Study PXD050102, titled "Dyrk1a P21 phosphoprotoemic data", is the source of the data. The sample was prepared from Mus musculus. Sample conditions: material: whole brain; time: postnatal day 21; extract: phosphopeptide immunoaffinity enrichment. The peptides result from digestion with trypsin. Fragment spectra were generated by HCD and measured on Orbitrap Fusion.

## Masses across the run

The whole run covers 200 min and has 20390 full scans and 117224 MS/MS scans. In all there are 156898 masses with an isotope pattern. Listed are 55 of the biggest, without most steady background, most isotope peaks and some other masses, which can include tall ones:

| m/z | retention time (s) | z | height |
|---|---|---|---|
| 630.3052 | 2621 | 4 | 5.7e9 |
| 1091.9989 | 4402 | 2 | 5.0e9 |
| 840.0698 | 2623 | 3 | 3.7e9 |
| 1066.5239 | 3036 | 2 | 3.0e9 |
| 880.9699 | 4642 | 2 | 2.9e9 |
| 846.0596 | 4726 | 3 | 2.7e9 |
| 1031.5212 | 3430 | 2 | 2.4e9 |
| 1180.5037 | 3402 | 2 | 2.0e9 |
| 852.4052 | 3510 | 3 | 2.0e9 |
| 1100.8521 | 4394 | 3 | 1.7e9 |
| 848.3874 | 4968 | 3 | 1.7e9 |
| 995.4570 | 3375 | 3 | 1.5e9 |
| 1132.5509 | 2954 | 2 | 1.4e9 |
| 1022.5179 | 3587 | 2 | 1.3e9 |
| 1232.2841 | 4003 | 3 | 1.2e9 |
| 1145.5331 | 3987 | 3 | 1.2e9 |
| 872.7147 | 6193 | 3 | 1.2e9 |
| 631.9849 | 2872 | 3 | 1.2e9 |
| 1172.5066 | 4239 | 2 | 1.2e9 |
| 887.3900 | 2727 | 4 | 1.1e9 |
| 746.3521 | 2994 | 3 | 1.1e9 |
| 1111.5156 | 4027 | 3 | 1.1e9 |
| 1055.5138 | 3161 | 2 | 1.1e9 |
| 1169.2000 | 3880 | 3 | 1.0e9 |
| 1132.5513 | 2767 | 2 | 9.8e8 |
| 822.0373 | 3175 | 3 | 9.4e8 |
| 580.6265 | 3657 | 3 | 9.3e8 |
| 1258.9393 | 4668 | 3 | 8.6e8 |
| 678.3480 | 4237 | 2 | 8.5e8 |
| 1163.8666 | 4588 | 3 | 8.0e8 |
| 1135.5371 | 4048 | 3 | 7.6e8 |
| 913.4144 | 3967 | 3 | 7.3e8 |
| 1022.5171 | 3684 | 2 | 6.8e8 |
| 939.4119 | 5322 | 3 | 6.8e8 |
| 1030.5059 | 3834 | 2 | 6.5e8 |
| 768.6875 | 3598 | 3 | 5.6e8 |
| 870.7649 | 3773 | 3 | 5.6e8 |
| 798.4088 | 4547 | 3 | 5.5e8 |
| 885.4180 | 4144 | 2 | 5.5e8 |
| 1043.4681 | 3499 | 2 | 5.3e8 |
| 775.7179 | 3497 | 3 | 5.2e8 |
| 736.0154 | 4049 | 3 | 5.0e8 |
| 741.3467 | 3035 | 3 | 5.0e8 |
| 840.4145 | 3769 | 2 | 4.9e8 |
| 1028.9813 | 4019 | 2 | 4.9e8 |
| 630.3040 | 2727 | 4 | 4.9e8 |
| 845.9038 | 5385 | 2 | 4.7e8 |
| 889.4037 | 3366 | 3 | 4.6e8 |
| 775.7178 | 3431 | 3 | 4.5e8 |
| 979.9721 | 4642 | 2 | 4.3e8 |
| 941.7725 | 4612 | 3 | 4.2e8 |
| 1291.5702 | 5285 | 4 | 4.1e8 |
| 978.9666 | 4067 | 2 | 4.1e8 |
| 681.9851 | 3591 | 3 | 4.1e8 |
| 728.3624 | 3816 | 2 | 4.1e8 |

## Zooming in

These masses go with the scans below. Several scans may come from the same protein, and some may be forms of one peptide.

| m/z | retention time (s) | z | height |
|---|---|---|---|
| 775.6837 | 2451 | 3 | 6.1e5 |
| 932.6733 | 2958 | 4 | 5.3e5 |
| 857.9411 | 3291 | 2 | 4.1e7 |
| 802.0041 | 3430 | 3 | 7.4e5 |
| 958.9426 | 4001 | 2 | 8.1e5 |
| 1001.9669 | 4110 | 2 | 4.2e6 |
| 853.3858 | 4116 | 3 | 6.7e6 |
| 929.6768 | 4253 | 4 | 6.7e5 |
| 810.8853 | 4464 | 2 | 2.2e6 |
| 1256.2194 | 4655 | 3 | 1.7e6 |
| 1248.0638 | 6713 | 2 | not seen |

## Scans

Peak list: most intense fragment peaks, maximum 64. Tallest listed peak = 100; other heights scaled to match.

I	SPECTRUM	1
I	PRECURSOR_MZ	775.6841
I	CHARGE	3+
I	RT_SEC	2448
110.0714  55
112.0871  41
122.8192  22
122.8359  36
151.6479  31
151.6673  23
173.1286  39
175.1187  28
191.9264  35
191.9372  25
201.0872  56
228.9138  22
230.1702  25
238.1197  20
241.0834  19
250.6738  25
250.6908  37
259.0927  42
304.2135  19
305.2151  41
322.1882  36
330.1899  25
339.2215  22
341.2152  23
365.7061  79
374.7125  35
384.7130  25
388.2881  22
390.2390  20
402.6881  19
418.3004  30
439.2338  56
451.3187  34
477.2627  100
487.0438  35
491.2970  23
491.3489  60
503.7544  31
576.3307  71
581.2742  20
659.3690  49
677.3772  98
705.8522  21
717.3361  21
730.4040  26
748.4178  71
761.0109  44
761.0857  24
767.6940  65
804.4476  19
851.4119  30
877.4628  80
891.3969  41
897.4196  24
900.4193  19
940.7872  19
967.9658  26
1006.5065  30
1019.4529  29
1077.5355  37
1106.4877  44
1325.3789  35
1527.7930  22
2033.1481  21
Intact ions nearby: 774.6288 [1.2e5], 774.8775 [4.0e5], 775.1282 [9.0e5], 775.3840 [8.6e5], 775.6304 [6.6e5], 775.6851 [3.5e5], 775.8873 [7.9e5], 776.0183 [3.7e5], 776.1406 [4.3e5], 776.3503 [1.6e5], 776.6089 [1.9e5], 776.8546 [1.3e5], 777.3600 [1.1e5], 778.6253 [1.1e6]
Peptide call: [+304.2071]-LS[+79.9663]STETSQSQSSHEEFR picked at isotope +1 (confidence 0.45); or [+304.2071]-LSS[+79.9663]TETSQSQSSHEEFR picked at isotope +1 (confidence 0.30); or [+304.2071]-LSST[+79.9663]ETSQSQSSHEEFR picked at isotope +1 (confidence 0.10)
Protein: Connector enhancer of kinase suppressor of ras 2 (Cnksr2, Q80YA9)
Peak annotations for the leading candidate: 110.0714 imm H, 112.0871 imm R-NH3, 175.1187 y1, 305.2151 cleaved tag, 322.1882 y2, 402.6881 y6++, 418.3004 b1, 717.3361 y5, 804.4476 b5-H3PO4, 891.3969 y7, 1019.4529 y8, 1106.4877 y9

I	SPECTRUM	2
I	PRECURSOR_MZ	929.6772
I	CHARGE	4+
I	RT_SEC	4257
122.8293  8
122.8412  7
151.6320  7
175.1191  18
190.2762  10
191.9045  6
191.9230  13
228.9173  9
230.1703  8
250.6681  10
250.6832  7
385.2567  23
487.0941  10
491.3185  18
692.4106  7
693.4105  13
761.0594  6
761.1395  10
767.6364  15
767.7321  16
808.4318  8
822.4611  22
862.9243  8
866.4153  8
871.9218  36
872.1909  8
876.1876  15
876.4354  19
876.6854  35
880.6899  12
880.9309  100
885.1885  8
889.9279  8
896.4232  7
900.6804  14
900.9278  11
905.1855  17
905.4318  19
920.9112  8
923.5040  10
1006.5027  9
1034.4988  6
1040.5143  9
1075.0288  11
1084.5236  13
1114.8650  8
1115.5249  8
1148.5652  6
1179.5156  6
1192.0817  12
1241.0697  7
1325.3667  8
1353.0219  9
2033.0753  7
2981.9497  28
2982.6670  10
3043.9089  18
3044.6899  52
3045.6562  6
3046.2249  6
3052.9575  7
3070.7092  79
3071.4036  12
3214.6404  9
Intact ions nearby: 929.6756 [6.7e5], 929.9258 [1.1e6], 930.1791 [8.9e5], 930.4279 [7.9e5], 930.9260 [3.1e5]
Peptide call: [+304.2071]-LSSTETS[+79.9663]QSQSSHEEFRQEVTGSSAVS[+79.9663]PIR (confidence 0.15); or [+304.2071]-LSSTETSQS[+79.9663]QSSHEEFRQEVTGSSAVS[+79.9663]PIR (confidence 0.10); or [+304.2071]-LSSTETSQSQSS[+79.9663]HEEFRQEVTGSSAVS[+79.9663]PIR (confidence 0.05); or [+304.2071]-LSSTETSQSQS[+79.9663]SHEEFRQEVTGSSAVS[+79.9663]PIR (confidence 0.05)
Protein: Connector enhancer of kinase suppressor of ras 2 (Cnksr2, Q80YA9), if the peptide is right
Peak annotations for the leading candidate: 175.1191 y1, 385.2567 y3, 693.4105 b4, 808.4318 y15-H3PO4++, 822.4611 b5, 896.4232 y8, 905.1855 precursor-H3PO4++++, 905.4318 precursor-H3PO4++++ isotope, 923.5040 b6, 1241.0697 y22-NH3++

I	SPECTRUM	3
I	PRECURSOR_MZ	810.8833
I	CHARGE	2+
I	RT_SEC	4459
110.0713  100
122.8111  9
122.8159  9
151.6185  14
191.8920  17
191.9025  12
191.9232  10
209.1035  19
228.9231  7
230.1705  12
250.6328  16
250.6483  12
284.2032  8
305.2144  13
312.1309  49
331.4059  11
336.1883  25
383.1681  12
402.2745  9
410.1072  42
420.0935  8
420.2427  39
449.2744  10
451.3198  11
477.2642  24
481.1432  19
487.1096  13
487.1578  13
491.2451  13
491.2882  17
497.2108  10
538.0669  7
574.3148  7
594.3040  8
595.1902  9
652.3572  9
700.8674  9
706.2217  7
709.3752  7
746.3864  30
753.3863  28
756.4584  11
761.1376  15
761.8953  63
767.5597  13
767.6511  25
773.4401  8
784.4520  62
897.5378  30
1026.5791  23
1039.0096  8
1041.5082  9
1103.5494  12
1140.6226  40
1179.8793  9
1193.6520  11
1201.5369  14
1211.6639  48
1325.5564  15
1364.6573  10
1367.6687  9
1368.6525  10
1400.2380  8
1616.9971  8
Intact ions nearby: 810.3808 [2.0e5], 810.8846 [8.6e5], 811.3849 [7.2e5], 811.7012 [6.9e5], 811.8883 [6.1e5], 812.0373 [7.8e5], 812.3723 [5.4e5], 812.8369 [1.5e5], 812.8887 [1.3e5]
Peptide call: [+304.2071]-DGPPLLENAHS[+79.9663]S (confidence 0.95); or [+304.2071]-DGPPLLENAHSS[+79.9663] (confidence 0.05)
Protein: Son of sevenless homolog 1 (Sos1, Q62245)
Peak annotations for the leading candidate: 110.0713 imm H, 209.1035 AH internal, 305.2144 cleaved tag, 312.1309 y3-H3PO4, 383.1681 y4-H3PO4, 410.1072 y3, 420.2427 b1, 449.2744 a2, 477.2642 b2, 481.1432 y4, 497.2108 y5-H3PO4, 574.3148 b3, 595.1902 y5, 706.2217 y6-H2O, 709.3752 b11-H3PO4++, 756.4584 a5, 761.8953 precursor-H3PO4++, 784.4520 b5, 897.5378 b6, 1026.5791 b7, 1103.5494 y11-H3PO4, 1140.6226 b8, 1193.6520 b9-H2O, 1201.5369 y11, 1211.6639 b9

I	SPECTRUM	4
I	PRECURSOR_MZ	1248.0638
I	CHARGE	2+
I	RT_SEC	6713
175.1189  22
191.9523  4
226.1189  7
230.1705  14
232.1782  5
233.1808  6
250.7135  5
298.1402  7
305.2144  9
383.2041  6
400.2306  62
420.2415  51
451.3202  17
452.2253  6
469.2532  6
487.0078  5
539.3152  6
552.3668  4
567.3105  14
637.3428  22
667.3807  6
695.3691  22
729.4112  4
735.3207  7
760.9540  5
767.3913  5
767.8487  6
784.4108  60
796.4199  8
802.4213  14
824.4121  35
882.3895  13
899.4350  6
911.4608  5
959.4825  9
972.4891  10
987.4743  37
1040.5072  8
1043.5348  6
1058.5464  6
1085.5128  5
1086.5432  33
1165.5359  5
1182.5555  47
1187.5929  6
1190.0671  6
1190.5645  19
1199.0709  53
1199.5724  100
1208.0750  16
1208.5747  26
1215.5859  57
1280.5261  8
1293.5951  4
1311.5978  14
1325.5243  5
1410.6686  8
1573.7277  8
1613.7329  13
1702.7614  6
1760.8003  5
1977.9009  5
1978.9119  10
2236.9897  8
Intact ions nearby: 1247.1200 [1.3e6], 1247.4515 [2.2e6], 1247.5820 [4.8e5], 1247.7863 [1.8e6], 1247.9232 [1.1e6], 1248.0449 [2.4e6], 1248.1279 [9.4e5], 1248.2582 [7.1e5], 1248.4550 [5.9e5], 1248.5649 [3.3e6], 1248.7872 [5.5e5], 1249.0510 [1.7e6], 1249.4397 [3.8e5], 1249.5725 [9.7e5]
Peptide call: [+304.2071]-DFQEYVEPGEDFPAS[+79.9663]PQR (confidence 0.99)
Protein: Cytoplasmic dynein 1 light intermediate chain 1 (Dync1li1, Q8R1Q8)
Peak annotations: 175.1189 y1, 226.1189 PQ internal, 305.2144 cleaved tag, 383.2041 y3-NH3, 400.2306 y3, 420.2415 b1, 469.2532 y4-H3PO4, 539.3152 a2, 567.3105 b2, 637.3428 y6-H3PO4, 667.3807 a3, 695.3691 b3, 735.3207 y6, 784.4108 y7-H3PO4, 796.4199 a4, 824.4121 b4, 882.3895 y7, 899.4350 y8-H3PO4, 959.4825 a5, 987.4743 b5, 1058.5464 a6, 1086.5432 b6, 1182.5555 y11-H3PO4, 1187.5929 a7, 1199.0709 precursor-H3PO4++, 1199.5724 precursor-H3PO4++ isotope, 1215.5859 b7, 1280.5261 y11, 1311.5978 y12-H3PO4, 1410.6686 y13-H3PO4, 1573.7277 y14-H3PO4, 1613.7329 b11, 1702.7614 y15-H3PO4, 1760.8003 b12, 1977.9009 y17-H3PO4, 1978.9119 y17-H3PO4 isotope

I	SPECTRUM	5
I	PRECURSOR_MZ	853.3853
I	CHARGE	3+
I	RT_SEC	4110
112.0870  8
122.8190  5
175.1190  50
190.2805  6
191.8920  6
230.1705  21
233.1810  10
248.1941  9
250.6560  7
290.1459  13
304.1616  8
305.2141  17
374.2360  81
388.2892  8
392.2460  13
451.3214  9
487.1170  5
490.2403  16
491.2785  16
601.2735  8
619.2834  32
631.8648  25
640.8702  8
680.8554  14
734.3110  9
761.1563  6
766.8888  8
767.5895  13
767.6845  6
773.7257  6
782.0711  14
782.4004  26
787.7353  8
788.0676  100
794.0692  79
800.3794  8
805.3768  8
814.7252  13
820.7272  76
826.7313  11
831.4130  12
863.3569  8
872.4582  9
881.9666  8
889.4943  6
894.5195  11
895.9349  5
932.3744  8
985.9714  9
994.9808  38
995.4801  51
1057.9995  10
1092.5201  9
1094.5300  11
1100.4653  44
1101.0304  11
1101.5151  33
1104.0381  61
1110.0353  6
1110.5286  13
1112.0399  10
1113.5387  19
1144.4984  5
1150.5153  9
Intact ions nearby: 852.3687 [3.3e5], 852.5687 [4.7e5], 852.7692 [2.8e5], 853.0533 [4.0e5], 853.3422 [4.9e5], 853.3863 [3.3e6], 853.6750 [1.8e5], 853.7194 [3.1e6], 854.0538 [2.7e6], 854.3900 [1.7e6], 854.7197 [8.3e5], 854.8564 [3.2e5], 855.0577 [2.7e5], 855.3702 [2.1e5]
Peptide call: [+304.2071]-S[+79.9663]PTEEK[+304.2071]PAS[+79.9663]EDEWER (confidence 0.75); or [+304.2071]-SPT[+79.9663]EEK[+304.2071]PAS[+79.9663]EDEWER (confidence 0.25)
Protein: Pre-mRNA-splicing factor ATP-dependent RNA helicase DHX16 (Dhx16, Q921Y1)
Peak annotations for the leading candidate: 112.0870 imm R-NH3, 175.1190 y1, 304.1616 y2, 305.2141 cleaved tag, 490.2403 y3, 601.2735 y4-H2O, 619.2834 y4, 631.8648 b6-H3PO4++, 680.8554 b6++, 734.3110 y5, 766.8888 y10-H3PO4++, 820.7272 precursor-H3PO4+++, 831.4130 y11-H3PO4++, 863.3569 y6, 889.4943 PTEEK[+304.2071] internal, 895.9349 y12-H3PO4++, 932.3744 y7-H3PO4, 985.9714 b12-H3PO4++, 994.9808 y14-H3PO4++, 995.4801 y14-H3PO4++ isotope, 1100.4653 y9-H3PO4

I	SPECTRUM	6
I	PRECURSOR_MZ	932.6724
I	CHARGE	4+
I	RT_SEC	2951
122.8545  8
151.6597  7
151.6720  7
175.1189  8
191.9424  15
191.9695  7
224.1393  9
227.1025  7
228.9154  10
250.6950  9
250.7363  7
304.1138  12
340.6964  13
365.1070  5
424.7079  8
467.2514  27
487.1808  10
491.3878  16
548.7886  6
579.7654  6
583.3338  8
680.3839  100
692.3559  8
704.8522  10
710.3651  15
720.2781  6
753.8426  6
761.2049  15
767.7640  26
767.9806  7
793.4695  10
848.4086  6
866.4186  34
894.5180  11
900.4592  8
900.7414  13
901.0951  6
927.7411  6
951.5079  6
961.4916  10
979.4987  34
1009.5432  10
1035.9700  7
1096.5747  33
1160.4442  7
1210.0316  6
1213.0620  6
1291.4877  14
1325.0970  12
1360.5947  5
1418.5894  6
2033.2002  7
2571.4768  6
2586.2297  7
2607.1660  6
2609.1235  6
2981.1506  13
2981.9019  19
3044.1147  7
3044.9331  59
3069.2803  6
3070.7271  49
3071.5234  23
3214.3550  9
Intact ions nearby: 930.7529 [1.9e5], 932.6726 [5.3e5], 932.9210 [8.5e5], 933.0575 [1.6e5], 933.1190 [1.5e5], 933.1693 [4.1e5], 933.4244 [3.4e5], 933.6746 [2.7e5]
Peptide call: [+304.2071]-SGSSSS[+79.9663]SIPESQSN[+0.9840]HSNQSDSGVSDTLPTGHIR (confidence 0.25); or [+304.2071]-SGSSSS[+79.9663]SIPESQSNHSN[+0.9840]QSDSGVSDTLPTGHIR (confidence 0.20); or [+304.2071]-SGSSSSS[+79.9663]IPESQSNHSNQSDSGVSDTLPTGHIR picked at isotope +1 (confidence 0.15); or [+304.2071]-SGSSSS[+79.9663]SIPESQSNHSNQSDSGVSDTLPTGHIR picked at isotope +1 (confidence 0.10)
Protein: Ras association (RalGDS/AF-6) and pleckstrin homology domains 1 (Raph1, F2Z3U3), if the peptide is right
Peak annotations for the leading candidate: 175.1189 y1, 304.1138 SDT internal, 340.6964 y6++, 548.7886 y10++, 583.3338 y5, 680.3839 y6, 692.3559 b5-H2O, 710.3651 b5, 793.4695 y7, 866.4186 b7-H3PO4, 894.5180 y8, 979.4987 b8-H3PO4, 1009.5432 y9, 1096.5747 y10, 1213.0620 y23++

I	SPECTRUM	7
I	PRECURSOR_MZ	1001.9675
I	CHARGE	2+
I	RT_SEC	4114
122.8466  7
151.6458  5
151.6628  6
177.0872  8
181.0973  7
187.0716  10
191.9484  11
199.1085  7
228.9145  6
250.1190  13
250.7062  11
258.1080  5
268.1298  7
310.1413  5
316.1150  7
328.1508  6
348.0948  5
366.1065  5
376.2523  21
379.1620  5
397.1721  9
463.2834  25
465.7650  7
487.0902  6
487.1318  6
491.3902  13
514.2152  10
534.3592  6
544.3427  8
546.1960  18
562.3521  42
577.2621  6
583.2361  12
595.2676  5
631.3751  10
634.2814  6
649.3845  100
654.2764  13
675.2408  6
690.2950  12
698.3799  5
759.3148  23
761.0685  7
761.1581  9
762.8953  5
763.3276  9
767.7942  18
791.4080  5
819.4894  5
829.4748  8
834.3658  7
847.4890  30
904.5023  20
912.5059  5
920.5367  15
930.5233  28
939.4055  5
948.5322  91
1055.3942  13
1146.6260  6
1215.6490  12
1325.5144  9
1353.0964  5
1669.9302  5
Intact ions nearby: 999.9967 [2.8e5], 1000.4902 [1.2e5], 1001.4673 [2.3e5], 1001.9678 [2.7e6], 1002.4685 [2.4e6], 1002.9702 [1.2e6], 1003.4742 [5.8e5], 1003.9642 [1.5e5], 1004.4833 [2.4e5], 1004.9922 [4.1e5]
Peptide call: [+304.2071]-ASVSPTTPTS[+79.9663]PTEGEAS (confidence 0.98)
Protein: Cytoplasmic dynein 1 light intermediate chain 1 (Dync1li1, Q8R1Q8)
Peak annotations: 177.0872 y2, 181.0973 PT-H2O internal, 187.0716 EG internal, 199.1085 PT internal, 258.1080 GEA internal, 310.1413 PTE-H2O internal, 316.1150 EGE internal, 328.1508 PTE internal, 348.0948 PTS[+79.9663]-H2O internal, 366.1065 PTS[+79.9663] internal, 376.2523 b1, 463.2834 b2, 514.2152 PTEGE internal, 534.3592 a3, 544.3427 b3-H2O, 562.3521 b3, 631.3751 b4-H2O, 649.3845 b4, 690.2950 y7, 759.3148 y8-H3PO4, 819.4894 a6, 829.4748 b6-H2O, 847.4890 b6, 920.5367 a7, 930.5233 b7-H2O, 948.5322 b7, 1055.3942 y10, 1146.6260 b9, 1215.6490 b10-H3PO4

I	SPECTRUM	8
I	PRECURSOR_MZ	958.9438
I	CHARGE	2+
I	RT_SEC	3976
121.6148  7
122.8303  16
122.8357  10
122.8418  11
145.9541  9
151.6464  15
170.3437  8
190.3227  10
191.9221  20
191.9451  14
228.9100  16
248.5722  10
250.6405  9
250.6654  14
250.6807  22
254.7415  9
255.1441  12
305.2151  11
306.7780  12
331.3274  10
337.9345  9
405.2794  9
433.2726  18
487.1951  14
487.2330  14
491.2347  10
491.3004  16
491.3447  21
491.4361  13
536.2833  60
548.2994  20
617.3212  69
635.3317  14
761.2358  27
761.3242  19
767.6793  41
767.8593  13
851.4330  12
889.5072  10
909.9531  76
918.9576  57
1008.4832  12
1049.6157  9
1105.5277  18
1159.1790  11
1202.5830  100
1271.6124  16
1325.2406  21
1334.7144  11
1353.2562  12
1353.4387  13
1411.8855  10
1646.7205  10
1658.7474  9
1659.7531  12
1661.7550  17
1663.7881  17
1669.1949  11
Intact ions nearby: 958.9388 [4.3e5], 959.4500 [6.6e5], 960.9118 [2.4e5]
Peptide call: [+304.2071]-QDS[+79.9663]PPPPYDTYPR (confidence 0.99)
Protein: Connector enhancer of kinase suppressor of ras 2 (Cnksr2, Q80YA9)
Peak annotations: 255.1441 y2-NH3, 305.2151 cleaved tag, 405.2794 a1, 433.2726 b1, 536.2833 y4, 548.2994 b2, 617.3212 b3-H3PO4, 909.9531 precursor-H3PO4++, 1008.4832 y8, 1105.5277 y9, 1202.5830 y10, 1271.6124 y11-H3PO4

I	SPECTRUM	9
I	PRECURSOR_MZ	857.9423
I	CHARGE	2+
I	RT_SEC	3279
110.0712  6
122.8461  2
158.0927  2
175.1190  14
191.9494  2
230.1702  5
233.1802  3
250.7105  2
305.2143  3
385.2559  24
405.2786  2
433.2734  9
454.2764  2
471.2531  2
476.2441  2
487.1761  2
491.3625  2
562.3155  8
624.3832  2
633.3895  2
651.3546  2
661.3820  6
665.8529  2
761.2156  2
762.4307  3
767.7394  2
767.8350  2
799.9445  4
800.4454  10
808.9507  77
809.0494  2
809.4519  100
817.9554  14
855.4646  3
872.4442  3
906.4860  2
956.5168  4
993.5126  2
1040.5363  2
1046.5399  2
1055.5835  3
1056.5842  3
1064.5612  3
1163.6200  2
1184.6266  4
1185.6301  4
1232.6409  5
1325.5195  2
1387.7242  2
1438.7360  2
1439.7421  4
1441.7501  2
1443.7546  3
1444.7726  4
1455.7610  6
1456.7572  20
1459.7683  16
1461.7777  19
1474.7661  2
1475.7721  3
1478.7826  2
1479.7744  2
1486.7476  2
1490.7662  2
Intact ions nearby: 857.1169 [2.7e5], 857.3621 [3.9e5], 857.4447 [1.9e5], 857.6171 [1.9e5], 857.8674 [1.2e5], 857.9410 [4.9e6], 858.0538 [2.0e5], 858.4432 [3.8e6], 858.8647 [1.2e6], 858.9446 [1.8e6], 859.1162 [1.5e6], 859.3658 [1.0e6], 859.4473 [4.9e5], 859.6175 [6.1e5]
Peptide call: [+304.2071]-QEVTGSSAVS[+79.9663]PIR (confidence 0.99)
Protein: Connector enhancer of kinase suppressor of ras 2 (Cnksr2, Q80YA9)
Peak annotations: 158.0927 y1-NH3, 175.1190 y1, 305.2143 cleaved tag, 385.2559 y3, 405.2786 a1, 433.2734 b1, 454.2764 y4-H3PO4, 562.3155 b2, 624.3832 y6-H3PO4, 633.3895 a3, 661.3820 b3, 762.4307 b4, 808.9507 precursor-H3PO4++, 809.4519 precursor-H3PO4++ isotope, 855.4646 y9-H3PO4, 906.4860 b6, 956.5168 y10-H3PO4, 993.5126 b7, 1046.5399 b8-H2O, 1055.5835 y11-H3PO4, 1056.5842 y11-H3PO4 isotope, 1064.5612 b8, 1163.6200 b9, 1184.6266 y12-H3PO4, 1185.6301 y12-H3PO4 isotope, 1232.6409 b10-H3PO4

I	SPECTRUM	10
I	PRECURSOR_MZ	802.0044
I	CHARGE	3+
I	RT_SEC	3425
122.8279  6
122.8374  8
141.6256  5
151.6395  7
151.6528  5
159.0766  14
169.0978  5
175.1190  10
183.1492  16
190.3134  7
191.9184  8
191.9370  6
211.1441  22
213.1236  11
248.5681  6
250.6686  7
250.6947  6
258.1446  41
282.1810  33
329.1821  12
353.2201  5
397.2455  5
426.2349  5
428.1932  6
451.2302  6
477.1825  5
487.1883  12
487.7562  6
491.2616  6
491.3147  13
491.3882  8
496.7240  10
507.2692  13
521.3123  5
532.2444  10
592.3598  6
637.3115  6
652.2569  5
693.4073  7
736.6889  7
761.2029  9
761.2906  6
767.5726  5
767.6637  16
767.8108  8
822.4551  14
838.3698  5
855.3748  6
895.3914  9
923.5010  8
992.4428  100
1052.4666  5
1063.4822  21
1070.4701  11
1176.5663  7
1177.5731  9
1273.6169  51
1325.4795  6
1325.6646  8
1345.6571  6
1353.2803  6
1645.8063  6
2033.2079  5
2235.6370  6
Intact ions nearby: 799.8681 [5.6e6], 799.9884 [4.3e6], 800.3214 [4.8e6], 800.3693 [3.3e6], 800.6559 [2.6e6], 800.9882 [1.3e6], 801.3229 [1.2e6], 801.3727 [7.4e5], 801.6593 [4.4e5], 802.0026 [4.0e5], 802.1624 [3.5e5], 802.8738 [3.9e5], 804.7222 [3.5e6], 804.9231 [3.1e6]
Peptide call: [+304.2071]-LSSTETSQSQS[+79.9663]S[+79.9663]HEEFR (confidence 0.60); or [+304.2071]-LSSTETSQS[+79.9663]QSS[+79.9663]HEEFR (confidence 0.10); or [+304.2071]-LSSTETSQS[+79.9663]QS[+79.9663]SHEEFR (confidence 0.05)
Protein: Connector enhancer of kinase suppressor of ras 2 (Cnksr2, Q80YA9), if the peptide is right
Peak annotations for the leading candidate: 175.1190 y1, 451.2302 y3, 477.1825 y7-H3PO4++, 592.3598 b3, 693.4073 b4, 822.4551 b5, 923.5010 b6

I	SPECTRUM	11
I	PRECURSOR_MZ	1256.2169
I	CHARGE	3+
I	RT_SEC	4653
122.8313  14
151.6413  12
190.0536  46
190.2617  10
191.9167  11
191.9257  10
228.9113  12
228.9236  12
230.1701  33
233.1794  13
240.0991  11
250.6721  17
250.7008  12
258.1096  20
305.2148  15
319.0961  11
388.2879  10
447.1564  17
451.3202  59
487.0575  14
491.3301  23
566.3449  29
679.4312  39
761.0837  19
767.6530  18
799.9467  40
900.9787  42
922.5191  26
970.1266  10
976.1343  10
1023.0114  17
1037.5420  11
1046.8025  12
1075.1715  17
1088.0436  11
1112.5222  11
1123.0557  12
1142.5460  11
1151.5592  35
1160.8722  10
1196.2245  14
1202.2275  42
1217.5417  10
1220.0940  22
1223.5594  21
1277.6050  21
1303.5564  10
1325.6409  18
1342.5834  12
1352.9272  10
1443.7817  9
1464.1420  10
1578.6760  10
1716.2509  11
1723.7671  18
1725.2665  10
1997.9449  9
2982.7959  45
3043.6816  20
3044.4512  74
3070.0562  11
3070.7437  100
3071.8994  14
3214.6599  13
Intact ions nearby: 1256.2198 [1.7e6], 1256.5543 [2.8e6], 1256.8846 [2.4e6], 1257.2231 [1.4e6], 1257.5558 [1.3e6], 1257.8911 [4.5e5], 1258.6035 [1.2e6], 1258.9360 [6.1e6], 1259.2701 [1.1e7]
Peptide call: [+42.0106]-M[+15.9949]EQLS[+79.9663]DEEIDHGAEEDSDK[+304.2071]EDQDLDK[+304.2071] (confidence 0.99)
Protein: Ras association (RalGDS/AF-6) and pleckstrin homology domains 1 (Raph1, F2Z3U3)
Peak annotations: 190.0536 b1, 240.0991 GAE-H2O internal, 258.1096 GAE internal, 305.2148 cleaved tag, 319.0961 b2, 447.1564 b3, 451.3202 y1, 566.3449 y2, 679.4312 y3, 799.9467 y8++, 900.9787 y10++, 922.5191 y5, 1023.0114 y12++, 1037.5420 y6, 1123.0557 y14++, 1151.5592 y15++, 1220.0940 y16++, 1223.5594 precursor-H3PO4+++, 1277.6050 y17++, 1325.6409 y18-NH3++, 1716.2509 y24-NH3++

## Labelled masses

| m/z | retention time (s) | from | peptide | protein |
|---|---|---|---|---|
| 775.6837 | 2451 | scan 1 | [+304.2071]-LS[+79.9663]STETSQSQSSHEEFR picked at isotope +1 (site uncertain) | Cnksr2 |
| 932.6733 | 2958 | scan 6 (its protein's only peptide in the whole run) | [+304.2071]-SGSSSS[+79.9663]SIPESQSN[+0.9840]HSNQSDSGVSDTLPTGHIR (only a guess) | Raph1, if the peptide is right (rests on one peptide) |
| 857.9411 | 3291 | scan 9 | [+304.2071]-QEVTGSSAVS[+79.9663]PIR | Cnksr2 |
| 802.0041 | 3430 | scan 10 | [+304.2071]-LSSTETSQSQS[+79.9663]S[+79.9663]HEEFR (uncertain) | Cnksr2, if the peptide is right |
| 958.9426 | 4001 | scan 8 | [+304.2071]-QDS[+79.9663]PPPPYDTYPR | Cnksr2 |
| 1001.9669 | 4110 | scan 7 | [+304.2071]-ASVSPTTPTS[+79.9663]PTEGEAS | Dync1li1 |
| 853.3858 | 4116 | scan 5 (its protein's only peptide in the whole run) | [+304.2071]-S[+79.9663]PTEEK[+304.2071]PAS[+79.9663]EDEWER (site uncertain) | Dhx16 (rests on one peptide) |
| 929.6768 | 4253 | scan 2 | [+304.2071]-LSSTETS[+79.9663]QSQSSHEEFRQEVTGSSAVS[+79.9663]PIR (only a guess) | Cnksr2, if the peptide is right |
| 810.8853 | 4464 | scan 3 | [+304.2071]-DGPPLLENAHS[+79.9663]S (site uncertain) | Sos1 |
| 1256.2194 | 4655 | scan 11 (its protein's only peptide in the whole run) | [+42.0106]-M[+15.9949]EQLS[+79.9663]DEEIDHGAEEDSDK[+304.2071]EDQDLDK[+304.2071] | Raph1 (rests on one peptide) |
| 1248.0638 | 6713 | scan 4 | [+304.2071]-DFQEYVEPGEDFPAS[+79.9663]PQR | Dync1li1 |

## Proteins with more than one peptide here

- Scans 1, 8 and 9: 3 peptides of Connector enhancer of kinase suppressor of ras 2 (Cnksr2, Q80YA9). These scans cover residues 700-712 and 730-759 of its 1032 residues. Scans 2 and 10 may belong here too.
- Scans 4 and 7: 2 peptides of Cytoplasmic dynein 1 light intermediate chain 1 (Dync1li1, Q8R1Q8). These scans cover residues 193-210 and 507-523 of its 523 residues.